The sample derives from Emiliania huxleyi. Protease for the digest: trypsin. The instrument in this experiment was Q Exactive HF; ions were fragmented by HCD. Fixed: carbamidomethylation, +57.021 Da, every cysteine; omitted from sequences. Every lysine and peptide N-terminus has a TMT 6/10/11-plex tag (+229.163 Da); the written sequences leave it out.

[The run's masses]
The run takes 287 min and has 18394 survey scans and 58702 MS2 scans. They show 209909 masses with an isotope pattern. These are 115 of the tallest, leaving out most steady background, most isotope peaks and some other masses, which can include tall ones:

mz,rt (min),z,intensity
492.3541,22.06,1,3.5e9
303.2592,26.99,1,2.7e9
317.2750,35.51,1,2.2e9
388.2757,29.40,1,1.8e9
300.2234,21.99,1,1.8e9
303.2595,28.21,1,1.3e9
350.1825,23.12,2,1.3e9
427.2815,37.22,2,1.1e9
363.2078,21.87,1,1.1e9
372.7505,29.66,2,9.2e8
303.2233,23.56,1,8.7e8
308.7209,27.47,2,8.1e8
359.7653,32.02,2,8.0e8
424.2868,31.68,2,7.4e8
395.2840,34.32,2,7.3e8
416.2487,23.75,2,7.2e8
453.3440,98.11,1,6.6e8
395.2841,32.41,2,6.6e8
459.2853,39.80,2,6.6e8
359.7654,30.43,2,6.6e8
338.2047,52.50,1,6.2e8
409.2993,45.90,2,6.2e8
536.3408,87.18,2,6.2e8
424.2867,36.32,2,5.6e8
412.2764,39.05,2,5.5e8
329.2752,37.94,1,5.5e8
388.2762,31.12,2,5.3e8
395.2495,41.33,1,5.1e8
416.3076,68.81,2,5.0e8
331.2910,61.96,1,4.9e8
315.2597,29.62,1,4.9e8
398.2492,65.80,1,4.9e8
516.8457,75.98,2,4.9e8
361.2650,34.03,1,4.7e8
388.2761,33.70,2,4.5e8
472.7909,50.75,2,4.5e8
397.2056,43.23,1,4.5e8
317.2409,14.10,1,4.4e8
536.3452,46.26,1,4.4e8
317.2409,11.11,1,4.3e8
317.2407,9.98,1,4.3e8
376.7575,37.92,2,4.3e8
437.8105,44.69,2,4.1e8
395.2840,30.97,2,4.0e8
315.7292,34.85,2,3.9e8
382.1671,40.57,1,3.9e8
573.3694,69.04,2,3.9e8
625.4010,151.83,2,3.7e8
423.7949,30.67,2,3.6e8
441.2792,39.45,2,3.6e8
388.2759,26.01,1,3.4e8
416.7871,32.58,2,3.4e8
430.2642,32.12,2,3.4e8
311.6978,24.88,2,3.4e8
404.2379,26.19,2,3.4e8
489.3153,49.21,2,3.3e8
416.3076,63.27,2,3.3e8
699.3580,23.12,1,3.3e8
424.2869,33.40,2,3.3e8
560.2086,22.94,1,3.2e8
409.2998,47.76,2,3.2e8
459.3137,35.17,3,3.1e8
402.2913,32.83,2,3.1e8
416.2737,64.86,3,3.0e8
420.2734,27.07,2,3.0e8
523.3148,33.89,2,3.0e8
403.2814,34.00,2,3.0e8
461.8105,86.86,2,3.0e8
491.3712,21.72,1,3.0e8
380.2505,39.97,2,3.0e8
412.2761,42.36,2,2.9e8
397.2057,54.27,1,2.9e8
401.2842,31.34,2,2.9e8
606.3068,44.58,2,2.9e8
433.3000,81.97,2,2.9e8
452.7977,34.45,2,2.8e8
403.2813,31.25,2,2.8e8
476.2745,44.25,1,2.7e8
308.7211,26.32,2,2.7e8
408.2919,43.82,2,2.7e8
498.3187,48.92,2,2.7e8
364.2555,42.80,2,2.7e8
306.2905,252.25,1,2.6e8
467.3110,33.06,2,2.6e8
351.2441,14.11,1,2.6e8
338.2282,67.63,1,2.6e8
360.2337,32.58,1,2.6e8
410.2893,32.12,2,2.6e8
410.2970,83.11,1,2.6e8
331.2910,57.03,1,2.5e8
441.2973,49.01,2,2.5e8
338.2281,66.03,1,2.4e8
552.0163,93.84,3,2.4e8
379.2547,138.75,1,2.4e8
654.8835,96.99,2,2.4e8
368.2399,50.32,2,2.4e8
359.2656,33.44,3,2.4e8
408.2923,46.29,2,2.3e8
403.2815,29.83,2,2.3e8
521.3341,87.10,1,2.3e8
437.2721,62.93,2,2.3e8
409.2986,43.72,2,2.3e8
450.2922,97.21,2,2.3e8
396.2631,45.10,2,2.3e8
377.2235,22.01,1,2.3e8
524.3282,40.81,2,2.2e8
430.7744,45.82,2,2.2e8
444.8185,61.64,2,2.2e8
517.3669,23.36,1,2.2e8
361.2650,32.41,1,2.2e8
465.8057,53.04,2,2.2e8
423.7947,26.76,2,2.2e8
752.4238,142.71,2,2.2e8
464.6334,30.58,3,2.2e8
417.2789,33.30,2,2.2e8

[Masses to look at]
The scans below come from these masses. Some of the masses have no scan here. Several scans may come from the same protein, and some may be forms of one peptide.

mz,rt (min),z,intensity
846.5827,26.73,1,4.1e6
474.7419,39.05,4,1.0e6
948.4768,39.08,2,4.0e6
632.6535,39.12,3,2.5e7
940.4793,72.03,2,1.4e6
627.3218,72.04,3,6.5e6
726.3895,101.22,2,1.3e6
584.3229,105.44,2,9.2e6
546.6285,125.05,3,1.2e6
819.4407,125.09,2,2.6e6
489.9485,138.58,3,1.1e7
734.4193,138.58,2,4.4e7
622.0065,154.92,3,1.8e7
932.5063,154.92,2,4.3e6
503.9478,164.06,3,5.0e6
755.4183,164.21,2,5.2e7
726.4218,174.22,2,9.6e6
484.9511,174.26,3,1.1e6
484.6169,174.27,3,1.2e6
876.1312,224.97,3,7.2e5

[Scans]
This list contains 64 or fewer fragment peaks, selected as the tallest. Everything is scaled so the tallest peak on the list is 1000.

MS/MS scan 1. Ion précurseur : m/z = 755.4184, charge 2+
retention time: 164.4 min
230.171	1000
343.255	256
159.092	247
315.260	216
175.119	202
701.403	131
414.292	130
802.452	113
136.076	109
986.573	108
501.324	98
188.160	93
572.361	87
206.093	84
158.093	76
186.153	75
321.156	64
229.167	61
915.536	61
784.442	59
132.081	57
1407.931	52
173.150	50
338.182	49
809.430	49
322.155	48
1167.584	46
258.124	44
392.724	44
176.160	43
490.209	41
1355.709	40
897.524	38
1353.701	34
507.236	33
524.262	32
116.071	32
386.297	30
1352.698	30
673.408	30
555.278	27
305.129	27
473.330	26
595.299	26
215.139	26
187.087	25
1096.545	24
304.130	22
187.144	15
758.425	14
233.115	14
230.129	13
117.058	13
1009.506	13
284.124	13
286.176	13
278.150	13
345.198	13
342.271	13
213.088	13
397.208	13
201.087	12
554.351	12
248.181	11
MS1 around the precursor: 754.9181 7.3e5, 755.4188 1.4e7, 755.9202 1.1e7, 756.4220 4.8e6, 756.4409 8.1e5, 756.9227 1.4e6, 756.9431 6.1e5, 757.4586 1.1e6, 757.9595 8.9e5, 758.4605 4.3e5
Peptide call: IASAETLAWYR
P(correct): 99%
Could also be: none
Source protein: Light harvesting protein (Lhcf10_2, R1DCN2)
Ion assignments:
| m/z | ion |
|---|---|
| 136.076 | imm. Y |
| 158.093 | y(1)-NH3 |
| 159.092 | imm. W |
| 175.119 | y(1) |
| 187.144 | int(TL-CO) |
| 201.087 | int(AE) |
| 215.139 | int(TL) |
| 230.129 | int(AW-CO) |
| 230.171 | cleaved tag |
| 258.124 | int(AW) |
| 286.176 | int(TLA) |
| 315.260 | a(1) |
| 321.156 | y(2)-NH3 |
| 338.182 | y(2) |
| 343.255 | b(1) |
| 386.297 | a(2) |
| 414.292 | b(2) |
| 473.330 | a(3) |
| 501.324 | b(3) |
| 507.236 | y(3)-NH3 |
| 524.262 | y(3) |
| 554.351 | b(4)-H2O |
| 572.361 | b(4) |
| 595.299 | y(4) |
| 673.408 | a(5) |
| 701.403 | b(5) |
| 784.442 | b(6)-H2O |
| 802.452 | b(6) |
| 809.430 | y(6) |
| 897.524 | b(7)-H2O |
| 915.536 | b(7) |
| 986.573 | b(8) |
| 1009.506 | y(8) |
| 1096.545 | y(9) |
| 1167.584 | y(10) |

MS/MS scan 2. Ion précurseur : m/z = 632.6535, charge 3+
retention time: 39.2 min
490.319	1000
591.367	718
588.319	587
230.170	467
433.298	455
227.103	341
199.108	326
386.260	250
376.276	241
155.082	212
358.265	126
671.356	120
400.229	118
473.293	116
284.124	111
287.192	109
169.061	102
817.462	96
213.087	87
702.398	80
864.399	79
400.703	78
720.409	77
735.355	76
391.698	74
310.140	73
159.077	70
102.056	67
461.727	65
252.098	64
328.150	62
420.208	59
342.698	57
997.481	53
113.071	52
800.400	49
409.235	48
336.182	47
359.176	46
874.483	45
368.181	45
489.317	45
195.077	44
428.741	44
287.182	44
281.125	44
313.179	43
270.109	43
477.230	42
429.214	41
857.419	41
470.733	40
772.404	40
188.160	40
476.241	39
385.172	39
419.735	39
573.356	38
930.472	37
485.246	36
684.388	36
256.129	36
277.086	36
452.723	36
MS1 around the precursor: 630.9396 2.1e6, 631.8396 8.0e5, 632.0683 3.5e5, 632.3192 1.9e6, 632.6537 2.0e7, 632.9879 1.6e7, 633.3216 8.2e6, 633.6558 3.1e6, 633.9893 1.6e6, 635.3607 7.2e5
Peptide call: GVSDM[Oxidation]EGTGPETGGK
P(correct): 99%
Could also be: none
Source protein: Light harvesting protein (Lhcf10_2, R1DCN2)
Ion assignments:
| m/z | ion |
|---|---|
| 102.056 | imm. E |
| 155.082 | int(GP) |
| 159.077 | int(GT) |
| 199.108 | int(PE-CO) |
| 227.103 | int(PE) |
| 230.170 | cleaved tag |
| 256.129 | int(TGP) |
| 277.086 | int(M[Oxidation]E) |
| 284.124 | int(GPE) |
| 287.182 | y(4)-H2O 2+ |
| 287.192 | b(1) |
| 310.140 | int(PET-H2O) |
| 328.150 | int(PET) |
| 358.265 | a(2) |
| 376.276 | y(1) |
| 385.172 | int(TGPE) |
| 386.260 | b(2) |
| 400.229 | y(6)-H2O 2+ |
| 409.235 | y(6) 2+ |
| 428.741 | y(7)-H2O 2+ |
| 433.298 | y(2) |
| 473.293 | b(3) |
| 490.319 | y(3) |
| 573.356 | y(4)-H2O |
| 588.319 | b(4) |
| 591.367 | y(4) |
| 671.356 | b(5)-CH4SO |
| 702.398 | y(5)-H2O |
| 720.409 | y(5) |
| 735.355 | b(5) |
| 800.400 | b(6)-CH4SO |
| 817.462 | y(6) |
| 857.419 | b(7)-CH4SO |
| 864.399 | b(6) |
| 874.483 | y(7) |

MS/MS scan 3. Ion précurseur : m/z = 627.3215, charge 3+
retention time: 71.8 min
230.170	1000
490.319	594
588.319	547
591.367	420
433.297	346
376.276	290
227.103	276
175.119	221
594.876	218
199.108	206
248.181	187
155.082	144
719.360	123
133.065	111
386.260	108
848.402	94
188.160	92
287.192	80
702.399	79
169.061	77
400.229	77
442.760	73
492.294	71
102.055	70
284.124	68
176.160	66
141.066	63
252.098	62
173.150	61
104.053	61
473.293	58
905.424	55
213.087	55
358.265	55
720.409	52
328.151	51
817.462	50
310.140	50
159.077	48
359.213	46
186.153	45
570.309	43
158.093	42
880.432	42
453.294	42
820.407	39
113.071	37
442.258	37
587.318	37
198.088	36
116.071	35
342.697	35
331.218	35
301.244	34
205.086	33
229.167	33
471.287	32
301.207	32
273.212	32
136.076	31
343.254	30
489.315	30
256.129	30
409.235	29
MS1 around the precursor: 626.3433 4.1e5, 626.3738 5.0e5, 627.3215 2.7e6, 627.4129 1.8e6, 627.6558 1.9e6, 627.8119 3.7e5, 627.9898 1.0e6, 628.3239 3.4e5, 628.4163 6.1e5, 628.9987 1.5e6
Against scan 2, this peptide measures about 16.00 Da lighter. Recurring here: scan 2's b(4), y(1), y(2), y(3), y(4), y(5), y(6) and y(6) 2+. Moved by the same mass: that scan's b(5) to 719.360, b(6) to 848.402.
Peptide call: GVSDMEGTGPETGGK
P(correct): 99%
Could also be: none
Source protein: Light harvesting protein (Lhcf10_2, R1DCN2)
Ion assignments:
| m/z | ion |
|---|---|
| 102.055 | imm. E |
| 104.053 | imm. M |
| 141.066 | int(GT-H2O) |
| 155.082 | int(GP) |
| 159.077 | int(GT) |
| 199.108 | int(PE-CO) |
| 227.103 | int(PE) |
| 230.170 | cleaved tag |
| 256.129 | int(TGP) |
| 284.124 | int(GPE) |
| 287.192 | b(1) |
| 310.140 | int(PET-H2O) |
| 328.151 | int(PET) |
| 358.265 | a(2) |
| 376.276 | y(1) |
| 386.260 | b(2) |
| 400.229 | y(6)-H2O 2+ |
| 409.235 | y(6) 2+ |
| 433.297 | y(2) |
| 473.293 | b(3) |
| 490.319 | y(3) |
| 570.309 | b(4)-H2O |
| 588.319 | b(4) |
| 591.367 | y(4) |
| 702.399 | y(5)-H2O |
| 719.360 | b(5) |
| 720.409 | y(5) |
| 817.462 | y(6) |
| 820.407 | a(6) |
| 848.402 | b(6) |
| 905.424 | b(7) |

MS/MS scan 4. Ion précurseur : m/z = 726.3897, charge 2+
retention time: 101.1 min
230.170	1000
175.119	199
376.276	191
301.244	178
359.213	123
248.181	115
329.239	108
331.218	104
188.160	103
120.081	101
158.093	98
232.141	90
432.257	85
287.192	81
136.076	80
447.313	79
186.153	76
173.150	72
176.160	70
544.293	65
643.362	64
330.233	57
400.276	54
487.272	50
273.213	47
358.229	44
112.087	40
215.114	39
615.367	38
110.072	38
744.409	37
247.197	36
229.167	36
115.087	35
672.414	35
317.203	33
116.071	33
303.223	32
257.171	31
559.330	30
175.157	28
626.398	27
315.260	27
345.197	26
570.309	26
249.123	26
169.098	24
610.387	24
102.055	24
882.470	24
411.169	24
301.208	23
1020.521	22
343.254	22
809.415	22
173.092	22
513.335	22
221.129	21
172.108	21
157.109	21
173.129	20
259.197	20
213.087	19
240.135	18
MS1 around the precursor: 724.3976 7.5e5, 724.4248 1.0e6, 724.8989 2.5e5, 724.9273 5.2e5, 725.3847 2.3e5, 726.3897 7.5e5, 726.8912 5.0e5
Peptide call: EQGVTFESLGR
P(correct): 99%
Could also be: none
Source protein: Light harvesting protein (Lhcf10_2, R1DCN2)
Ion assignments:
| m/z | ion |
|---|---|
| 102.055 | imm. E |
| 112.087 | imm. R-NH3 |
| 120.081 | imm. F |
| 157.109 | y(1)-H2O |
| 158.093 | y(1)-NH3 |
| 175.119 | y(1) |
| 215.114 | y(2)-NH3 |
| 230.170 | cleaved tag |
| 232.141 | y(2) |
| 331.218 | a(1) |
| 359.213 | b(1) |
| 432.257 | y(4) |
| 487.272 | b(2) |
| 544.293 | b(3) |
| 615.367 | a(4) |
| 643.362 | b(4) |
| 744.409 | b(5) |
| 809.415 | y(7) |
| 1020.521 | b(7) |

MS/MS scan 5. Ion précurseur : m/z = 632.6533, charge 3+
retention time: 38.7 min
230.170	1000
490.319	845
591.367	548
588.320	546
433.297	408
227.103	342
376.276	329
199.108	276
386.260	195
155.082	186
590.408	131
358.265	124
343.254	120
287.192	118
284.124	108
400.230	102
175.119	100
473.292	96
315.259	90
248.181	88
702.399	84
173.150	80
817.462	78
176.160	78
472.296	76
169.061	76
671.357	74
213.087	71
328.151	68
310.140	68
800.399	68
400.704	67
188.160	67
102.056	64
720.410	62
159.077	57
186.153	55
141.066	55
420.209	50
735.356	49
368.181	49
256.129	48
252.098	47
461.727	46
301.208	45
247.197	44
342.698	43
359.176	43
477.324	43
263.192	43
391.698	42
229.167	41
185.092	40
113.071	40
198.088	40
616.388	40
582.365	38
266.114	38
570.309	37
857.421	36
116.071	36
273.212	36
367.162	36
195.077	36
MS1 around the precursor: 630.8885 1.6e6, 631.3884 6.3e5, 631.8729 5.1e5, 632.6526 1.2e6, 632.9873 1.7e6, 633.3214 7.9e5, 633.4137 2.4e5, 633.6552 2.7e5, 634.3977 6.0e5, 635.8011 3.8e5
The same precursor as scan 2. The peaks in common include scan 2's b(4), b(5), y(1), y(2), y(3), y(4), y(5) and y(6).
Peptide call: GVSDM[Oxidation]EGTGPETGGK
P(correct): 99%
Could also be: none
Source protein: Light harvesting protein (Lhcf10_2, R1DCN2)
Ion assignments:
| m/z | ion |
|---|---|
| 102.056 | imm. E |
| 141.066 | int(GT-H2O) |
| 155.082 | int(GP) |
| 159.077 | int(GT) |
| 199.108 | int(PE-CO) |
| 227.103 | int(PE) |
| 230.170 | cleaved tag |
| 256.129 | int(TGP) |
| 266.114 | int(GPE-H2O) |
| 284.124 | int(GPE) |
| 287.192 | b(1) |
| 310.140 | int(PET-H2O) |
| 328.151 | int(PET) |
| 358.265 | a(2) |
| 376.276 | y(1) |
| 386.260 | b(2) |
| 400.230 | y(6)-H2O 2+ |
| 433.297 | y(2) |
| 473.292 | b(3) |
| 490.319 | y(3) |
| 570.309 | b(4)-H2O |
| 588.320 | b(4) |
| 591.367 | y(4) |
| 671.357 | b(5)-CH4SO |
| 702.399 | y(5)-H2O |
| 720.410 | y(5) |
| 735.356 | b(5) |
| 800.399 | b(6)-CH4SO |
| 817.462 | y(6) |
| 857.421 | b(7)-CH4SO |

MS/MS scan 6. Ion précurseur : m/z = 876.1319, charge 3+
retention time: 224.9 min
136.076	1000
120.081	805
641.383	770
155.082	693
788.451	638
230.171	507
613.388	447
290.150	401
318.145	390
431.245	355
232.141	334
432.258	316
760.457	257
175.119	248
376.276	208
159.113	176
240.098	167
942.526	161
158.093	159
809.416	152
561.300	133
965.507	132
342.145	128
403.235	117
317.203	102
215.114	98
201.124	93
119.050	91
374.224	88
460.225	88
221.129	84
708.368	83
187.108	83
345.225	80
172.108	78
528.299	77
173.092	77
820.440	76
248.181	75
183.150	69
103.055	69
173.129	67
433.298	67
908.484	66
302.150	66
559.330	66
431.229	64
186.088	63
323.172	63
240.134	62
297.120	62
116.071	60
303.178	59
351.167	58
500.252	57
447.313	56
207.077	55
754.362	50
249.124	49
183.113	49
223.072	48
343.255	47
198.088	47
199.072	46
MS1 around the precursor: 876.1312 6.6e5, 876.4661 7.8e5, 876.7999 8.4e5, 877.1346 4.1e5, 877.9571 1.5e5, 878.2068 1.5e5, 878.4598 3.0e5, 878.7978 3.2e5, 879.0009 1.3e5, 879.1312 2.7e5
Against scan 4, this peptide measures about 1174.61 Da heavier. Shared peaks include that scan's y(1), y(2), y(4) and y(7).
Peptide call: SGGPLFPGYLSVEQGVTFESLGR
P(correct): 99%
Could also be: none
Source protein: Light harvesting protein (Lhcf10_2, R1DCN2)
Ion assignments:
| m/z | ion |
|---|---|
| 120.081 | imm. F |
| 136.076 | imm. Y |
| 155.082 | int(GP) |
| 158.093 | y(1)-NH3 |
| 159.113 | int(SV-CO) |
| 173.129 | int(LS-CO) |
| 175.119 | y(1) |
| 183.113 | int(LS-H2O) |
| 186.088 | int(QG) |
| 187.108 | int(SV) |
| 201.124 | int(LS) |
| 215.114 | y(2)-NH3 |
| 221.129 | int(TF-CO) |
| 230.171 | cleaved tag |
| 232.141 | y(2) |
| 249.124 | int(TF) |
| 302.150 | int(FPG) |
| 317.203 | b(1) |
| 318.145 | int(PGY) |
| 345.225 | y(3) |
| 374.224 | b(2) |
| 431.229 | int(PGYL) |
| 431.245 | b(3) |
| 432.258 | y(4) |
| 528.299 | b(4) |
| 561.300 | y(5) |
| 613.388 | a(5) |
| 641.383 | b(5) |
| 708.368 | y(6) |
| 760.457 | a(6) |
| 788.451 | b(6) |
| 809.416 | y(7) |
| 908.484 | y(8) |
| 942.526 | b(8) |
| 965.507 | y(9) |

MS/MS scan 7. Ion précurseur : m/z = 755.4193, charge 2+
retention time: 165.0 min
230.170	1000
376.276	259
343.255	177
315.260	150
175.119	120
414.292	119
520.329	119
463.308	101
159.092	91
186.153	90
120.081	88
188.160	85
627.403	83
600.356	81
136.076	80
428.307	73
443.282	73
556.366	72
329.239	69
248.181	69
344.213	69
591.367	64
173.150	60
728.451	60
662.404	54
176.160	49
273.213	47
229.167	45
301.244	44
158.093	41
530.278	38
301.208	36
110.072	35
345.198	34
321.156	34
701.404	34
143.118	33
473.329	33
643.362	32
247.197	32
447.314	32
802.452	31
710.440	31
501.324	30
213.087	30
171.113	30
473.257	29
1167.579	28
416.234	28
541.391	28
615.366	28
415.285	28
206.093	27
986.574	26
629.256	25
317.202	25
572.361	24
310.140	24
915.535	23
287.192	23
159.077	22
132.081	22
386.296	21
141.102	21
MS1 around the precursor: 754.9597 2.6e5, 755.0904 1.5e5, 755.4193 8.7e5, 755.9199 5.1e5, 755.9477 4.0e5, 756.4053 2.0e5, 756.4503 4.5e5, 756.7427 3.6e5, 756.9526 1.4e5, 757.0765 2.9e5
The same precursor as scan 1. Recurring here: that scan's b(3), b(4), b(5), b(6), b(7), b(8), y(1) and y(10).
Peptide call: IASAETLAWYR
P(correct): 99%
Could also be: none
Source protein: Light harvesting protein (Lhcf10_2, R1DCN2)
Ion assignments:
| m/z | ion |
|---|---|
| 136.076 | imm. Y |
| 158.093 | y(1)-NH3 |
| 159.092 | imm. W |
| 175.119 | y(1) |
| 230.170 | cleaved tag |
| 315.260 | a(1) |
| 321.156 | y(2)-NH3 |
| 343.255 | b(1) |
| 386.296 | a(2) |
| 414.292 | b(2) |
| 473.329 | a(3) |
| 501.324 | b(3) |
| 572.361 | b(4) |
| 701.404 | b(5) |
| 802.452 | b(6) |
| 915.535 | b(7) |
| 986.574 | b(8) |
| 1167.579 | y(10) |

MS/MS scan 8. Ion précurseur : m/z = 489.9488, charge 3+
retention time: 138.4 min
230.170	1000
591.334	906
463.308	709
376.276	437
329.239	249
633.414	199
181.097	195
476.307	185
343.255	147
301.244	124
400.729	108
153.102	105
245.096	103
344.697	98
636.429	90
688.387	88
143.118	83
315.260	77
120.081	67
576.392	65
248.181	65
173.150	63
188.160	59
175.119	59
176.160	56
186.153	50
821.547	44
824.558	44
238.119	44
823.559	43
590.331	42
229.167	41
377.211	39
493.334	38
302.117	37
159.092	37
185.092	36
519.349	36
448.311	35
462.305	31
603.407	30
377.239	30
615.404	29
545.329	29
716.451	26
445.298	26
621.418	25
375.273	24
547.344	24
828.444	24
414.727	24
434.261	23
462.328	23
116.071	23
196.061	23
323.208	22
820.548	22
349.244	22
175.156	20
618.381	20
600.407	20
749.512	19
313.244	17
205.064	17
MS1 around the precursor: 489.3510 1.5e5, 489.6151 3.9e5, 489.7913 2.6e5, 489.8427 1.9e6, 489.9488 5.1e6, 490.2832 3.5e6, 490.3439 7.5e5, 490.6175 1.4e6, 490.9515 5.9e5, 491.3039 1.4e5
Peptide call: VFDPM[Oxidation]GLSK
P(correct): 99%
Could also be: none
Source protein: Light harvesting protein (Lhcf10_2, R1DCN2)
Ion assignments:
| m/z | ion |
|---|---|
| 120.081 | imm. F |
| 205.064 | int(M[Oxidation]G) |
| 230.170 | cleaved tag |
| 245.096 | int(PM[Oxidation]) |
| 301.244 | a(1) |
| 302.117 | int(PM[Oxidation]G) |
| 329.239 | b(1) |
| 376.276 | y(1) |
| 445.298 | y(2)-H2O |
| 448.311 | a(2) |
| 463.308 | y(2) |
| 476.307 | b(2) |
| 576.392 | y(3) |
| 591.334 | b(3) |
| 615.404 | y(4)-H2O |
| 633.414 | y(4) |
| 688.387 | b(4) |
| 716.451 | y(5)-CH4SO |
| 828.444 | b(6)-CH4SO |

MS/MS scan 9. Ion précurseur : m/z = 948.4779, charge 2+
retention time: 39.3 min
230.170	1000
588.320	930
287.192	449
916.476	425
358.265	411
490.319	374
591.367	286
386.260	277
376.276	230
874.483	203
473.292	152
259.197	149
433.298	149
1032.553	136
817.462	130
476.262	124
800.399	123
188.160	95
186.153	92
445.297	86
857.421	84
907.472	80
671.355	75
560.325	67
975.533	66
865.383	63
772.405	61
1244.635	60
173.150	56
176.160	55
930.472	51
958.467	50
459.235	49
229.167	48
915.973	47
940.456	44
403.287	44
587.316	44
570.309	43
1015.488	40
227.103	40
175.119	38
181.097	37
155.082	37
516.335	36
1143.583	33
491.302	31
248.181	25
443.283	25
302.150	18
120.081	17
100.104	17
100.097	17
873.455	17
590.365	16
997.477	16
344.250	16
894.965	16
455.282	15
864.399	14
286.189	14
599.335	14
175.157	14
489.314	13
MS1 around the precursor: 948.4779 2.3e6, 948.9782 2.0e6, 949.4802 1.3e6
The same neutral mass as scan 2, in a different charge state and at about the same time. The peaks in common include scan 2's b(4), b(6), y(1), y(2), y(3), y(4), y(6) and y(7).
Peptide call: GVSDM[Oxidation]EGTGPETGGK
P(correct): 99%
Could also be: none
Source protein: Light harvesting protein (Lhcf10_2, R1DCN2)
Ion assignments:
| m/z | ion |
|---|---|
| 155.082 | int(GP) |
| 227.103 | int(PE) |
| 230.170 | cleaved tag |
| 259.197 | a(1) |
| 287.192 | b(1) |
| 358.265 | a(2) |
| 376.276 | y(1) |
| 386.260 | b(2) |
| 433.298 | y(2) |
| 445.297 | a(3) |
| 455.282 | b(3)-H2O |
| 473.292 | b(3) |
| 490.319 | y(3) |
| 560.325 | a(4) |
| 570.309 | b(4)-H2O |
| 588.320 | b(4) |
| 591.367 | y(4) |
| 671.355 | b(5)-CH4SO |
| 800.399 | b(6)-CH4SO |
| 817.462 | y(6) |
| 857.421 | b(7)-CH4SO |
| 864.399 | b(6) |
| 874.483 | y(7) |
| 916.476 | p-CH4SO 2+ |
| 958.467 | b(8)-CH4SO |
| 975.533 | y(8) |
| 1015.488 | b(9)-CH4SO |
| 1032.553 | y(9) |
| 1143.583 | y(10)-H2O |
| 1244.635 | y(11)-CH4SO |

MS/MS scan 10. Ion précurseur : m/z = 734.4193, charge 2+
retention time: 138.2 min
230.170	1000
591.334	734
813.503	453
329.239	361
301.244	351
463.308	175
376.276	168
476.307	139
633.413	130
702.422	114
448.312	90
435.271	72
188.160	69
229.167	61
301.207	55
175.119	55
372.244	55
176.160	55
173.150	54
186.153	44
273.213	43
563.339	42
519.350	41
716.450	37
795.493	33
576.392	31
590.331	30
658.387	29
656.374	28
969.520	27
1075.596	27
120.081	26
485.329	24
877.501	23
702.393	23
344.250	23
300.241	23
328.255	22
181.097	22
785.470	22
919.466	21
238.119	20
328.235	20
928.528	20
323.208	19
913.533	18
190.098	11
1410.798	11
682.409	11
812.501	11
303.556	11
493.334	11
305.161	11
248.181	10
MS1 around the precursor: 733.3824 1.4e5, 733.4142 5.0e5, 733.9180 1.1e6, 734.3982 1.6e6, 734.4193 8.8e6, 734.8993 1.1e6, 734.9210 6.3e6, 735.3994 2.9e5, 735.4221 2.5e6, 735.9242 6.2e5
Same neutral mass as scan 8, at another charge and at about the same time. Recurring here: scan 8's b(1), b(2), b(3), y(1), y(2), y(3) and y(4).
Peptide call: VFDPM[Oxidation]GLSK
P(correct): 99%
Could also be: none
Source protein: Light harvesting protein (Lhcf10_2, R1DCN2)
Ion assignments:
| m/z | ion |
|---|---|
| 120.081 | imm. F |
| 230.170 | cleaved tag |
| 301.244 | a(1) |
| 329.239 | b(1) |
| 376.276 | y(1) |
| 448.312 | a(2) |
| 463.308 | y(2) |
| 476.307 | b(2) |
| 563.339 | a(3) |
| 576.392 | y(3) |
| 591.334 | b(3) |
| 633.413 | y(4) |
| 702.422 | p-CH4SO 2+ |
| 716.450 | y(5)-CH4SO |
| 813.503 | y(6)-CH4SO |
| 877.501 | y(6) |
| 928.528 | y(7)-CH4SO |
| 1075.596 | y(8)-CH4SO |

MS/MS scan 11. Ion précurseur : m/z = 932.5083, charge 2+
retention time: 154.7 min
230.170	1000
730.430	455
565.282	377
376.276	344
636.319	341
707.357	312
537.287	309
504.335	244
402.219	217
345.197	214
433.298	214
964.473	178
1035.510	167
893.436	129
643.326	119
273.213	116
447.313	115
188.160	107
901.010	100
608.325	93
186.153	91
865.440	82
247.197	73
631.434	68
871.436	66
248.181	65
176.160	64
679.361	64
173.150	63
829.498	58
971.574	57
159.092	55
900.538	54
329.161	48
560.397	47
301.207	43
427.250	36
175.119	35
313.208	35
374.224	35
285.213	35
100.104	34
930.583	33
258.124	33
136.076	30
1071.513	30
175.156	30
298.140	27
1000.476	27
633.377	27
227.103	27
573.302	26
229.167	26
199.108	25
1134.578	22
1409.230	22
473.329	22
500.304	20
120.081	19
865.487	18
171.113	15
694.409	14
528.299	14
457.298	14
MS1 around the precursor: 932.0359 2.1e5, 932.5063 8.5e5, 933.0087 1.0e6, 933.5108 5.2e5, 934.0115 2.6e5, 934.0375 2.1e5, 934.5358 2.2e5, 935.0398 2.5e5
Peptide call: DGYAAWAAVPEAGK
P(correct): 99%
Could also be: none
Source protein: Light harvesting protein (Lhcf10_2, R1DCN2)
Ion assignments:
| m/z | ion |
|---|---|
| 136.076 | imm. Y |
| 159.092 | imm. W |
| 171.113 | int(AV) |
| 199.108 | int(PE-CO) |
| 227.103 | int(PE) |
| 230.170 | cleaved tag |
| 258.124 | int(AW) |
| 298.140 | int(PEA) |
| 329.161 | int(AAW) |
| 345.197 | b(1) |
| 374.224 | a(2) |
| 376.276 | y(1) |
| 402.219 | b(2) |
| 433.298 | y(2) |
| 504.335 | y(3) |
| 537.287 | a(3) |
| 565.282 | b(3) |
| 608.325 | a(4) |
| 633.377 | y(4) |
| 636.319 | b(4) |
| 679.361 | a(5) |
| 707.357 | b(5) |
| 730.430 | y(5) |
| 829.498 | y(6) |
| 865.440 | a(6) |
| 893.436 | b(6) |
| 900.538 | y(7) |
| 964.473 | b(7) |
| 971.574 | y(8) |
| 1035.510 | b(8) |
| 1134.578 | b(9) |

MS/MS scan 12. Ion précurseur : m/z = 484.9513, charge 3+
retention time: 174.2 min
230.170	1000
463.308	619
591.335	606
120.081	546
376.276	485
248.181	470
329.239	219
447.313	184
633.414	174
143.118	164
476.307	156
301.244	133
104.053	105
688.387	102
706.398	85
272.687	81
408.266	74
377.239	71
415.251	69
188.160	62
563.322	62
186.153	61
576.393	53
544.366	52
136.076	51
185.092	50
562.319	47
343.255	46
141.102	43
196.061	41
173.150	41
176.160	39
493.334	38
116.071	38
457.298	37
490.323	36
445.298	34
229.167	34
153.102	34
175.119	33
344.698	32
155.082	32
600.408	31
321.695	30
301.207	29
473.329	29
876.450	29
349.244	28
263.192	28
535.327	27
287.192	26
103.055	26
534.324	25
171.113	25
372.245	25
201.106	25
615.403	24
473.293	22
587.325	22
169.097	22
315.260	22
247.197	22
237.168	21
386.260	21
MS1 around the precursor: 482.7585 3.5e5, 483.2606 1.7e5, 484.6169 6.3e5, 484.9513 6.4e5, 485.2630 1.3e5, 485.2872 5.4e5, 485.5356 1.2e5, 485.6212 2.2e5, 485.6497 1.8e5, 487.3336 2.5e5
Peptide call: VFDPMGLSK at M+1
P(correct): 99%
Could also be: none
Source protein: Light harvesting protein (Lhcf10_2, R1DCN2)
Ion assignments:
| m/z | ion |
|---|---|
| 104.053 | imm. M |
| 120.081 | imm. F |
| 143.118 | int(GL-CO) |
| 171.113 | int(GL) |
| 230.170 | cleaved tag |
| 301.244 | a(1) |
| 329.239 | b(1) |
| 376.276 | y(1) |
| 445.298 | y(2)-H2O |
| 463.308 | y(2) |
| 476.307 | b(2) |
| 576.393 | y(3) |
| 591.335 | b(3) |
| 615.403 | y(4)-H2O |
| 633.414 | y(4) |
| 688.387 | b(4) |
| 876.450 | b(6) |

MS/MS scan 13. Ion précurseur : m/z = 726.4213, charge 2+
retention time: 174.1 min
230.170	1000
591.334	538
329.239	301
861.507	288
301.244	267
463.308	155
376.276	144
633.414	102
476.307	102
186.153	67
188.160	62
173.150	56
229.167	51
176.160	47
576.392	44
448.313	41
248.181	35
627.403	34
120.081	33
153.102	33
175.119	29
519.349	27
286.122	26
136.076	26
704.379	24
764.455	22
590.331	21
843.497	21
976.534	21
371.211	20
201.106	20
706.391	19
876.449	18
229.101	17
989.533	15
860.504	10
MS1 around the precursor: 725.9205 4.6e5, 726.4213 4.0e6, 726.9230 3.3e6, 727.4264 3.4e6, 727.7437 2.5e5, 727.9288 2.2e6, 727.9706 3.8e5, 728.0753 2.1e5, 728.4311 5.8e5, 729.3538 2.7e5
Relative to scan 10, the neutral mass is about 16.00 Da lighter. Recurring here: scan 10's b(1), b(2), b(3), y(1), y(2), y(3) and y(4). Shifted by that mass: scan 10's y(6) to 861.507.
Peptide call: VFDPMGLSK
P(correct): 99%
Could also be: none
Source protein: Light harvesting protein (Lhcf10_2, R1DCN2)
Ion assignments:
| m/z | ion |
|---|---|
| 120.081 | imm. F |
| 201.106 | int(PM-CO) |
| 229.101 | int(PM) |
| 230.170 | cleaved tag |
| 286.122 | int(PMG) |
| 301.244 | a(1) |
| 329.239 | b(1) |
| 376.276 | y(1) |
| 448.313 | a(2) |
| 463.308 | y(2) |
| 476.307 | b(2) |
| 576.392 | y(3) |
| 591.334 | b(3) |
| 633.414 | y(4) |
| 764.455 | y(5) |
| 843.497 | y(6)-H2O |
| 861.507 | y(6) |
| 876.449 | b(6) |
| 976.534 | y(7) |
| 989.533 | b(7) |

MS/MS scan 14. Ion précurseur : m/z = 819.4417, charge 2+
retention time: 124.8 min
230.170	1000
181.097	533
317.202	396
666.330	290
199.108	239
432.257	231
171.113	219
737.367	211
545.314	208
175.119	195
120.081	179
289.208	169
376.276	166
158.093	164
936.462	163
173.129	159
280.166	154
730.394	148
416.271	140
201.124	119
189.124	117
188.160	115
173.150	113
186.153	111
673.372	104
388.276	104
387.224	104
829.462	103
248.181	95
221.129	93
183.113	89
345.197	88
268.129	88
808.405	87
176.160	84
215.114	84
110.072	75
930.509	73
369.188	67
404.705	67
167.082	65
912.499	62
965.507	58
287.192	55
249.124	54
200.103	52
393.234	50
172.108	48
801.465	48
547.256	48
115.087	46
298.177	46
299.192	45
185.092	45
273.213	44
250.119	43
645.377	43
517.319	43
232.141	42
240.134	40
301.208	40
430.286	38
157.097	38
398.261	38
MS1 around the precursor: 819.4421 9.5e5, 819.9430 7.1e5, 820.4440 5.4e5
Against scan 4, the neutral mass is about 186.10 Da heavier. Shared peaks include scan 4's y(1), y(2) and y(4). Shifted by that mass: scan 4's b(1) to 545.314 (b(3) here), b(2) to 673.372 (b(4) here), b(3) to 730.394 (b(5) here), b(4) to 829.462 (b(6) here), b(5) to 930.509 (b(7) here).
Peptide call: SVEQGVTFESLGR
P(correct): 99%
Could also be: none
Source protein: Light harvesting protein (Lhcf10_2, R1DCN2)
Ion assignments:
| m/z | ion |
|---|---|
| 120.081 | imm. F |
| 158.093 | y(1)-NH3 |
| 175.119 | y(1) |
| 215.114 | y(2)-NH3 |
| 230.170 | cleaved tag |
| 232.141 | y(2) |
| 289.208 | a(1) |
| 317.202 | b(1) |
| 388.276 | a(2) |
| 398.261 | b(2)-H2O |
| 416.271 | b(2) |
| 432.257 | y(4) |
| 517.319 | a(3) |
| 545.314 | b(3) |
| 645.377 | a(4) |
| 673.372 | b(4) |
| 730.394 | b(5) |
| 801.465 | a(6) |
| 829.462 | b(6) |
| 912.499 | b(7)-H2O |
| 930.509 | b(7) |
| 965.507 | y(9) |

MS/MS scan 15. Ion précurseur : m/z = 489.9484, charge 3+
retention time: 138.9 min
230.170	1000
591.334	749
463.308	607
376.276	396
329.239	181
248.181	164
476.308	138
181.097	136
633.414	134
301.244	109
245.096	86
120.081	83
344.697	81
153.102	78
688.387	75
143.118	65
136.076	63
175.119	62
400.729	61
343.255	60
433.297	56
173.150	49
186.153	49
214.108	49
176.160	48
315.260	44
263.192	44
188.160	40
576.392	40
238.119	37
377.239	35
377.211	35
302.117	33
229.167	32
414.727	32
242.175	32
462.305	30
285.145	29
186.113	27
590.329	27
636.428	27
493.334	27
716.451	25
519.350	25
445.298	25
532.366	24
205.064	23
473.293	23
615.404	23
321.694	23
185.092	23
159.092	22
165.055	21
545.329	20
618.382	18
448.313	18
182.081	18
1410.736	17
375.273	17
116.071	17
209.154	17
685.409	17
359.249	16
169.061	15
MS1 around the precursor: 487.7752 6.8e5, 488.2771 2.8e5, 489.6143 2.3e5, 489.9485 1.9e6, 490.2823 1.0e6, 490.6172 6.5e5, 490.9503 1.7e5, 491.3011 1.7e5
The same neutral mass as scan 10, at another charge. Shared peaks include scan 10's b(1), b(2), b(3), y(1), y(2), y(3) and y(4).
Peptide call: VFDPM[Oxidation]GLSK
P(correct): 99%
Could also be: none
Source protein: Light harvesting protein (Lhcf10_2, R1DCN2)
Ion assignments:
| m/z | ion |
|---|---|
| 120.081 | imm. F |
| 205.064 | int(M[Oxidation]G) |
| 230.170 | cleaved tag |
| 245.096 | int(PM[Oxidation]) |
| 301.244 | a(1) |
| 302.117 | int(PM[Oxidation]G) |
| 329.239 | b(1) |
| 359.249 | y(1)-NH3 |
| 376.276 | y(1) |
| 445.298 | y(2)-H2O |
| 448.313 | a(2) |
| 463.308 | y(2) |
| 476.308 | b(2) |
| 576.392 | y(3) |
| 591.334 | b(3) |
| 615.404 | y(4)-H2O |
| 633.414 | y(4) |
| 688.387 | b(4) |
| 716.451 | y(5)-CH4SO |

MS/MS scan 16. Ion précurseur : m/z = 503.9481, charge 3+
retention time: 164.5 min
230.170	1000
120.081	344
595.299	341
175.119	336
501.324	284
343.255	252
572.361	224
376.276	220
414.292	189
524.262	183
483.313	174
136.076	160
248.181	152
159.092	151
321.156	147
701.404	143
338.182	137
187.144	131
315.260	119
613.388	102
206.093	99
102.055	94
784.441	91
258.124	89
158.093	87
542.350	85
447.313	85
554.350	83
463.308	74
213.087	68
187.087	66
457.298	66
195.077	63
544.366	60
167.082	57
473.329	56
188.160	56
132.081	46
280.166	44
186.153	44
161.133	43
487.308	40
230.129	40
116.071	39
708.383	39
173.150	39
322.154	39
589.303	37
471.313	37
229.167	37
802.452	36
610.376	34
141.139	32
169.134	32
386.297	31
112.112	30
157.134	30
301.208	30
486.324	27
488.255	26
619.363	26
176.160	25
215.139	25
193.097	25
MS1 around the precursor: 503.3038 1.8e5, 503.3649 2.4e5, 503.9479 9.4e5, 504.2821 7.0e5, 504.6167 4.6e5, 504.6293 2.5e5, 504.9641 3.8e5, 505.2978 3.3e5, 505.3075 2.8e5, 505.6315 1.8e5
The same neutral mass as scan 1, at another charge and at about the same time. Shared peaks include that scan's b(3), b(4), b(5), b(6), y(1), y(2), y(3) and y(4).
Peptide call: IASAETLAWYR
P(correct): 99%
Could also be: none
Source protein: Light harvesting protein (Lhcf10_2, R1DCN2)
Ion assignments:
| m/z | ion |
|---|---|
| 102.055 | imm. E |
| 136.076 | imm. Y |
| 158.093 | y(1)-NH3 |
| 159.092 | imm. W |
| 175.119 | y(1) |
| 187.144 | int(TL-CO) |
| 215.139 | int(TL) |
| 230.129 | int(AW-CO) |
| 230.170 | cleaved tag |
| 258.124 | int(AW) |
| 315.260 | a(1) |
| 321.156 | y(2)-NH3 |
| 338.182 | y(2) |
| 343.255 | b(1) |
| 386.297 | a(2) |
| 414.292 | b(2) |
| 473.329 | a(3) |
| 483.313 | b(3)-H2O |
| 501.324 | b(3) |
| 524.262 | y(3) |
| 544.366 | a(4) |
| 554.350 | b(4)-H2O |
| 572.361 | b(4) |
| 595.299 | y(4) |
| 701.404 | b(5) |
| 708.383 | y(5) |
| 784.441 | b(6)-H2O |
| 802.452 | b(6) |

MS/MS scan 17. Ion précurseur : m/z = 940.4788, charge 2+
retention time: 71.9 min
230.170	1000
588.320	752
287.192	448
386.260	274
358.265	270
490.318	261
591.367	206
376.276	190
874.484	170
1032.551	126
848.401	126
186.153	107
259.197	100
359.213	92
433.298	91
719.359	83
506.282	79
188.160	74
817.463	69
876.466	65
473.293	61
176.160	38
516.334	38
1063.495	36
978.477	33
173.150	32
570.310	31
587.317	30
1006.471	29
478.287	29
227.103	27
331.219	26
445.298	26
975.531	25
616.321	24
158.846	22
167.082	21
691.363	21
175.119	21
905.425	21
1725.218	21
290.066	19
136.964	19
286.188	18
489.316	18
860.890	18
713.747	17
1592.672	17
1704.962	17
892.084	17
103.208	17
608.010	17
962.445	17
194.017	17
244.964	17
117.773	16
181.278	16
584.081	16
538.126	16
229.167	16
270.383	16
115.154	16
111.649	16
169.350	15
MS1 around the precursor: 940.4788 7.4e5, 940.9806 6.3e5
The same neutral mass as scan 3, at another charge and at about the same time. The peaks in common include that scan's b(5), b(6), b(7), y(1), y(2), y(3), y(4) and y(6).
Peptide call: GVSDMEGTGPETGGK
P(correct): 99%
Could also be: none
Source protein: Light harvesting protein (Lhcf10_2, R1DCN2)
Ion assignments:
| m/z | ion |
|---|---|
| 227.103 | int(PE) |
| 230.170 | cleaved tag |
| 259.197 | a(1) |
| 287.192 | b(1) |
| 358.265 | a(2) |
| 376.276 | y(1) |
| 386.260 | b(2) |
| 433.298 | y(2) |
| 445.298 | a(3) |
| 473.293 | b(3) |
| 490.318 | y(3) |
| 570.310 | b(4)-H2O |
| 588.320 | b(4) |
| 591.367 | y(4) |
| 691.363 | a(5) |
| 719.359 | b(5) |
| 817.463 | y(6) |
| 848.401 | b(6) |
| 874.484 | y(7) |
| 905.425 | b(7) |
| 975.531 | y(8) |
| 978.477 | a(8) |
| 1006.471 | b(8) |
| 1032.551 | y(9) |
| 1063.495 | b(9) |

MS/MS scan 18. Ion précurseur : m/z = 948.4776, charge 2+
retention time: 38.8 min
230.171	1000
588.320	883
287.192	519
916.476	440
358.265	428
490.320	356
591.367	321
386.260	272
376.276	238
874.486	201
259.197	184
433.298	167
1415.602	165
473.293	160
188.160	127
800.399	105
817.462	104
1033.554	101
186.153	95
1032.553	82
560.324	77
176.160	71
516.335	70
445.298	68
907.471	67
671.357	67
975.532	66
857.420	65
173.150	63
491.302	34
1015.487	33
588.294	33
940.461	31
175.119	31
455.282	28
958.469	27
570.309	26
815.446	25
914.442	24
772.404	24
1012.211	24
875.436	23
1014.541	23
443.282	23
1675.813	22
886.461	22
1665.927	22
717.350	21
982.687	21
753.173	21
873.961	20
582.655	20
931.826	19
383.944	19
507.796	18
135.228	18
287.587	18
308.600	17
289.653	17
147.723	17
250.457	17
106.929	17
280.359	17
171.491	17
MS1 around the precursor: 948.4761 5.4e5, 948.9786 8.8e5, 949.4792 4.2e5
Same precursor as scan 9. The peaks in common include scan 9's y(1), y(2), y(3), y(4), y(6), y(7), y(8) and y(9).
Peptide call: GVSDM[Oxidation]EGTGPETGGK
P(correct): 99%
Could also be: none
Source protein: Light harvesting protein (Lhcf10_2, R1DCN2)
Ion assignments:
| m/z | ion |
|---|---|
| 230.171 | cleaved tag |
| 259.197 | a(1) |
| 287.192 | b(1) |
| 358.265 | a(2) |
| 376.276 | y(1) |
| 386.260 | b(2) |
| 433.298 | y(2) |
| 445.298 | a(3) |
| 455.282 | b(3)-H2O |
| 473.293 | b(3) |
| 490.320 | y(3) |
| 560.324 | a(4) |
| 570.309 | b(4)-H2O |
| 588.320 | b(4) |
| 591.367 | y(4) |
| 671.357 | b(5)-CH4SO |
| 717.350 | b(5)-H2O |
| 800.399 | b(6)-CH4SO |
| 817.462 | y(6) |
| 857.420 | b(7)-CH4SO |
| 874.486 | y(7) |
| 916.476 | p-CH4SO 2+ |
| 958.469 | b(8)-CH4SO |
| 975.532 | y(8) |
| 1014.541 | y(9)-H2O |
| 1015.487 | b(9)-CH4SO |
| 1032.553 | y(9) |
| 1033.554 | y(9) 13C |

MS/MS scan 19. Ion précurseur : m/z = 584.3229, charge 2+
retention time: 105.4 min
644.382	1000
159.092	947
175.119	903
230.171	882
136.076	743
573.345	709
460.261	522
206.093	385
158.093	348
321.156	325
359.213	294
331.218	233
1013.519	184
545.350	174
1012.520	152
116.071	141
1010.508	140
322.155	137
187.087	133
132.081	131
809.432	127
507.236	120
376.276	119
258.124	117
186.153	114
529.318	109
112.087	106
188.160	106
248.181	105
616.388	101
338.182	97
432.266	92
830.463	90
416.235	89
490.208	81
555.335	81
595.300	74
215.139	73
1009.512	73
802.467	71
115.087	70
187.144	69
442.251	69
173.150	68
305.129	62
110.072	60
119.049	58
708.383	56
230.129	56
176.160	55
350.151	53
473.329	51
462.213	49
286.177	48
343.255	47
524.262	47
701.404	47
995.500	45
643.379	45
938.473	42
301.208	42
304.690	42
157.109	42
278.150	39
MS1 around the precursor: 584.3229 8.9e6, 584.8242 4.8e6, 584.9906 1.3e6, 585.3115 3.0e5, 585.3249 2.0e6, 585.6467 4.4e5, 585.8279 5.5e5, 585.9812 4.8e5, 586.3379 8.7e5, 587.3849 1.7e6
Compared with scan 1, the neutral mass is about 342.19 Da lighter. Recurring here: scan 1's y(1), y(2), y(3), y(4) and y(6). Shifted by that mass: that scan's b(5) to 359.213 (b(1) here), b(6) to 460.261 (b(2) here), b(7) to 573.345 (b(3) here), b(8) to 644.382 (b(4) here).
Peptide call: ETLAWYR
P(correct): 99%
Could also be: none
Source protein: Light harvesting protein (Lhcf10_2, R1DCN2)
Ion assignments:
| m/z | ion |
|---|---|
| 112.087 | imm. R-NH3 |
| 136.076 | imm. Y |
| 157.109 | y(1)-H2O |
| 158.093 | y(1)-NH3 |
| 159.092 | imm. W |
| 175.119 | y(1) |
| 187.144 | int(TL-CO) |
| 215.139 | int(TL) |
| 230.129 | int(AW-CO) |
| 230.171 | cleaved tag |
| 258.124 | int(AW) |
| 286.177 | int(TLA) |
| 321.156 | y(2)-NH3 |
| 322.155 | int(WY-CO) |
| 331.218 | a(1) |
| 338.182 | y(2) |
| 350.151 | int(WY) |
| 359.213 | b(1) |
| 432.266 | a(2) |
| 442.251 | b(2)-H2O |
| 460.261 | b(2) |
| 507.236 | y(3)-NH3 |
| 524.262 | y(3) |
| 545.350 | a(3) |
| 555.335 | b(3)-H2O |
| 573.345 | b(3) |
| 595.300 | y(4) |
| 616.388 | a(4) |
| 644.382 | b(4) |
| 708.383 | y(5) |
| 802.467 | a(5) |
| 809.432 | y(6) |
| 830.463 | b(5) |

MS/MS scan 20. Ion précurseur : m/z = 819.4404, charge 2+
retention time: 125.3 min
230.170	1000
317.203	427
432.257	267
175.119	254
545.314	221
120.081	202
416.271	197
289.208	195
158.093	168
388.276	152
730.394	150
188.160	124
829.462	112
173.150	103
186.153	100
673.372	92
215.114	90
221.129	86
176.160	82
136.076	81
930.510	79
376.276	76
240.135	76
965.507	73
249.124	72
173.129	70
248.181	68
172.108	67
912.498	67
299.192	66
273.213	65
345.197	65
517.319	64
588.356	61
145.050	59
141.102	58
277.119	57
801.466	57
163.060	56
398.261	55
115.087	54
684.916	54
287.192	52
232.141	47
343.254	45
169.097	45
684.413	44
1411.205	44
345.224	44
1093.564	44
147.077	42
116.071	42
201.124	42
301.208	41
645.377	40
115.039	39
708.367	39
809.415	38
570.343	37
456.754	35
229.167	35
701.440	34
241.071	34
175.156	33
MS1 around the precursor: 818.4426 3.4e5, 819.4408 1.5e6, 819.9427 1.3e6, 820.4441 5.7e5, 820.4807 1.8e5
Same precursor as scan 14. The peaks in common include that scan's b(4), b(5), b(6), b(7), y(1), y(2), y(4) and y(9).
Peptide call: SVEQGVTFESLGR
P(correct): 99%
Could also be: none
Source protein: Light harvesting protein (Lhcf10_2, R1DCN2)
Ion assignments:
| m/z | ion |
|---|---|
| 120.081 | imm. F |
| 158.093 | y(1)-NH3 |
| 173.129 | int(VT-CO) |
| 175.119 | y(1) |
| 201.124 | int(VT) |
| 215.114 | y(2)-NH3 |
| 221.129 | int(TF-CO) |
| 230.170 | cleaved tag |
| 232.141 | y(2) |
| 249.124 | int(TF) |
| 277.119 | int(FE) |
| 289.208 | a(1) |
| 317.203 | b(1) |
| 345.224 | y(3) |
| 388.276 | a(2) |
| 398.261 | b(2)-H2O |
| 416.271 | b(2) |
| 432.257 | y(4) |
| 517.319 | a(3) |
| 545.314 | b(3) |
| 645.377 | a(4) |
| 673.372 | b(4) |
| 708.367 | y(6) |
| 730.394 | b(5) |
| 801.466 | a(6) |
| 809.415 | y(7) |
| 829.462 | b(6) |
| 912.498 | b(7)-H2O |
| 930.510 | b(7) |
| 965.507 | y(9) |
| 1093.564 | y(10) |

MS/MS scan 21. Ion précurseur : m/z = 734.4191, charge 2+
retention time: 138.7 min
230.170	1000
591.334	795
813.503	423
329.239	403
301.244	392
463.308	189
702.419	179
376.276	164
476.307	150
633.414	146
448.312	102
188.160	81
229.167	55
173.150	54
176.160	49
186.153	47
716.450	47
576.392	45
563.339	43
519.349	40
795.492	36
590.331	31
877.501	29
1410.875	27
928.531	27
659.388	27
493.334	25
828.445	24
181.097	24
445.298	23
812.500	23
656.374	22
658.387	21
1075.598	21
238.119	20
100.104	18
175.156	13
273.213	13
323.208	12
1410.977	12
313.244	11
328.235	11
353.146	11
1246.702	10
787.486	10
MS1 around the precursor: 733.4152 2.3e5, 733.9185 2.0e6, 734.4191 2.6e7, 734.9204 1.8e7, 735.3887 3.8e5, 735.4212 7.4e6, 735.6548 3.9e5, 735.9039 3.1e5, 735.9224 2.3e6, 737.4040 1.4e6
Same neutral mass as scan 15, in a different charge state and at about the same time. Shared peaks include that scan's b(1), b(2), b(3), y(1), y(2), y(3) and y(4).
Peptide call: VFDPM[Oxidation]GLSK
P(correct): 99%
Could also be: none
Source protein: Light harvesting protein (Lhcf10_2, R1DCN2)
Ion assignments:
| m/z | ion |
|---|---|
| 230.170 | cleaved tag |
| 301.244 | a(1) |
| 329.239 | b(1) |
| 376.276 | y(1) |
| 445.298 | y(2)-H2O |
| 448.312 | a(2) |
| 463.308 | y(2) |
| 476.307 | b(2) |
| 563.339 | a(3) |
| 576.392 | y(3) |
| 591.334 | b(3) |
| 633.414 | y(4) |
| 702.419 | p-CH4SO 2+ |
| 716.450 | y(5)-CH4SO |
| 813.503 | y(6)-CH4SO |
| 828.445 | b(6)-CH4SO |
| 877.501 | y(6) |
| 928.531 | y(7)-CH4SO |
| 1075.598 | y(8)-CH4SO |

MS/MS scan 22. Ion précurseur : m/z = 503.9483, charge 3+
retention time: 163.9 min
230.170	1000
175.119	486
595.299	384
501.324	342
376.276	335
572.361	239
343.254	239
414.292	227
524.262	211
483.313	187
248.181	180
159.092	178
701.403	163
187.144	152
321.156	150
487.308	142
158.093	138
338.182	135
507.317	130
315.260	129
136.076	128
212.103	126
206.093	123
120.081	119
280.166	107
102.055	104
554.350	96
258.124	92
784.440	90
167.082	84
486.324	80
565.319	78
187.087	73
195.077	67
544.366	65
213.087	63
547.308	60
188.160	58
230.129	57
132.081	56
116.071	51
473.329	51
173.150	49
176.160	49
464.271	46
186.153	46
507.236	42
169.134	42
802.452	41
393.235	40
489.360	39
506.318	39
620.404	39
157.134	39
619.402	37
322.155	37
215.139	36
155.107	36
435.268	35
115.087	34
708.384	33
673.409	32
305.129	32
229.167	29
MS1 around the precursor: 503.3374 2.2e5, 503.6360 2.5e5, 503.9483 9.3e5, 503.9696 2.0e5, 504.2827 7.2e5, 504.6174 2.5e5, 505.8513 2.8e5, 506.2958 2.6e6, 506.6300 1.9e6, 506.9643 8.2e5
The same precursor as scan 16. Recurring here: scan 16's b(4), b(5), b(6), y(1), y(2), y(3), y(4) and y(5).
Peptide call: IASAETLAWYR
P(correct): 99%
Could also be: none
Source protein: Light harvesting protein (Lhcf10_2, R1DCN2)
Ion assignments:
| m/z | ion |
|---|---|
| 102.055 | imm. E |
| 136.076 | imm. Y |
| 158.093 | y(1)-NH3 |
| 159.092 | imm. W |
| 175.119 | y(1) |
| 187.144 | int(TL-CO) |
| 215.139 | int(TL) |
| 230.129 | int(AW-CO) |
| 230.170 | cleaved tag |
| 258.124 | int(AW) |
| 315.260 | a(1) |
| 321.156 | y(2)-NH3 |
| 338.182 | y(2) |
| 343.254 | b(1) |
| 414.292 | b(2) |
| 473.329 | a(3) |
| 483.313 | b(3)-H2O |
| 501.324 | b(3) |
| 507.236 | y(3)-NH3 |
| 524.262 | y(3) |
| 544.366 | a(4) |
| 554.350 | b(4)-H2O |
| 572.361 | b(4) |
| 595.299 | y(4) |
| 673.409 | a(5) |
| 701.403 | b(5) |
| 708.384 | y(5) |
| 784.440 | b(6)-H2O |
| 802.452 | b(6) |

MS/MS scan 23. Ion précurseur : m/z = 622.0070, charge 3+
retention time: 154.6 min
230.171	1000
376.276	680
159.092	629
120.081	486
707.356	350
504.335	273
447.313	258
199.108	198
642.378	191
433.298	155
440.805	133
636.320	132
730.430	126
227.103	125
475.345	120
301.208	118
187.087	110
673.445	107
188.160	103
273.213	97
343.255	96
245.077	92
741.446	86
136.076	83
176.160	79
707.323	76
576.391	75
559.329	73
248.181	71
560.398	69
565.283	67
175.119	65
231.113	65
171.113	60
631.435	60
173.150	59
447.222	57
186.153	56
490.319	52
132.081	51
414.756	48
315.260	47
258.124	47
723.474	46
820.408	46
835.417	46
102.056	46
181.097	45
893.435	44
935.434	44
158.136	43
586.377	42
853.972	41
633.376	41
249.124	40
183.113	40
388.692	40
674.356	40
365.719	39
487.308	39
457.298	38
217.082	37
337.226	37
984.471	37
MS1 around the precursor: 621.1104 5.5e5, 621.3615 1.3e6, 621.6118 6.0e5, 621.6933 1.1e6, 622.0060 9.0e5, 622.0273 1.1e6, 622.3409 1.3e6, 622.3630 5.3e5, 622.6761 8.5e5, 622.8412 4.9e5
The same neutral mass as scan 11, in a different charge state and at about the same time. Shared peaks include that scan's b(4), b(5), b(6), y(1), y(2), y(3), y(4) and y(5).
Peptide call: DGYAAWAAVPEAGK
P(correct): 99%
Could also be: none
Source protein: Light harvesting protein (Lhcf10_2, R1DCN2)
Ion assignments:
| m/z | ion |
|---|---|
| 102.056 | imm. E |
| 136.076 | imm. Y |
| 159.092 | imm. W |
| 230.171 | cleaved tag |
| 365.719 | y(5) 2+ |
| 376.276 | y(1) |
| 433.298 | y(2) |
| 487.308 | y(3)-NH3 |
| 504.335 | y(3) |
| 565.283 | b(3) |
| 633.376 | y(4) |
| 636.320 | b(4) |
| 707.356 | b(5) |
| 730.430 | y(5) |
| 893.435 | b(6) |
Likely co-fragmented peptide: M[Oxidation]NTDLDEAVALAK/3 at m/z 622.34, with y(2) 447.313, y(3) 560.398, y(4) 631.435, b(4) 707.323, b(5) 820.408, b(6) 935.434

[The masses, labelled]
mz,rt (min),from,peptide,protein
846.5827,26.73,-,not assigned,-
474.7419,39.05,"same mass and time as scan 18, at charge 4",GVSDM[Oxidation]EGTGPETGGK,Light harvesting protein (R1DCN2)
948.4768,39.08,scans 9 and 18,GVSDM[Oxidation]EGTGPETGGK,Light harvesting protein (R1DCN2)
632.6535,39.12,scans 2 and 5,GVSDM[Oxidation]EGTGPETGGK,Light harvesting protein (R1DCN2)
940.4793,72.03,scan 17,GVSDMEGTGPETGGK,Light harvesting protein (R1DCN2)
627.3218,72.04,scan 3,GVSDMEGTGPETGGK,Light harvesting protein (R1DCN2)
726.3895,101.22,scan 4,EQGVTFESLGR,Light harvesting protein (R1DCN2)
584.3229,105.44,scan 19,ETLAWYR,Light harvesting protein (R1DCN2)
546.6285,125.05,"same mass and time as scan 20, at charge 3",SVEQGVTFESLGR,Light harvesting protein (R1DCN2)
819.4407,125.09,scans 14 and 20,SVEQGVTFESLGR,Light harvesting protein (R1DCN2)
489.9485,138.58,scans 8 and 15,VFDPM[Oxidation]GLSK,Light harvesting protein (R1DCN2)
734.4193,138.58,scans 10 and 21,VFDPM[Oxidation]GLSK,Light harvesting protein (R1DCN2)
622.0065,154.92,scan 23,DGYAAWAAVPEAGK,Light harvesting protein (R1DCN2)
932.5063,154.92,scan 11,DGYAAWAAVPEAGK,Light harvesting protein (R1DCN2)
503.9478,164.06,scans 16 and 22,IASAETLAWYR,Light harvesting protein (R1DCN2)
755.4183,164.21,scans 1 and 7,IASAETLAWYR,Light harvesting protein (R1DCN2)
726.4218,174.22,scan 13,VFDPMGLSK,Light harvesting protein (R1DCN2)
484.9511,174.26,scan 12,VFDPMGLSK at M+1,Light harvesting protein (R1DCN2)
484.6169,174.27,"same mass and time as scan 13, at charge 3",VFDPMGLSK,Light harvesting protein (R1DCN2)
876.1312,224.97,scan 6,SGGPLFPGYLSVEQGVTFESLGR,Light harvesting protein (R1DCN2)

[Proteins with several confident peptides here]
- Scans 1, 2, 3, 4, 5, 6, 7, 8, 9, 10, 11, 12, 13, 14, 15, 16, 17, 18, 19, 20, 21, 22 and 23: 8 peptides of Light harvesting protein (Lhcf10_2, R1DCN2). These scans cover residues 31-65 and 87-123 of its 210 residues.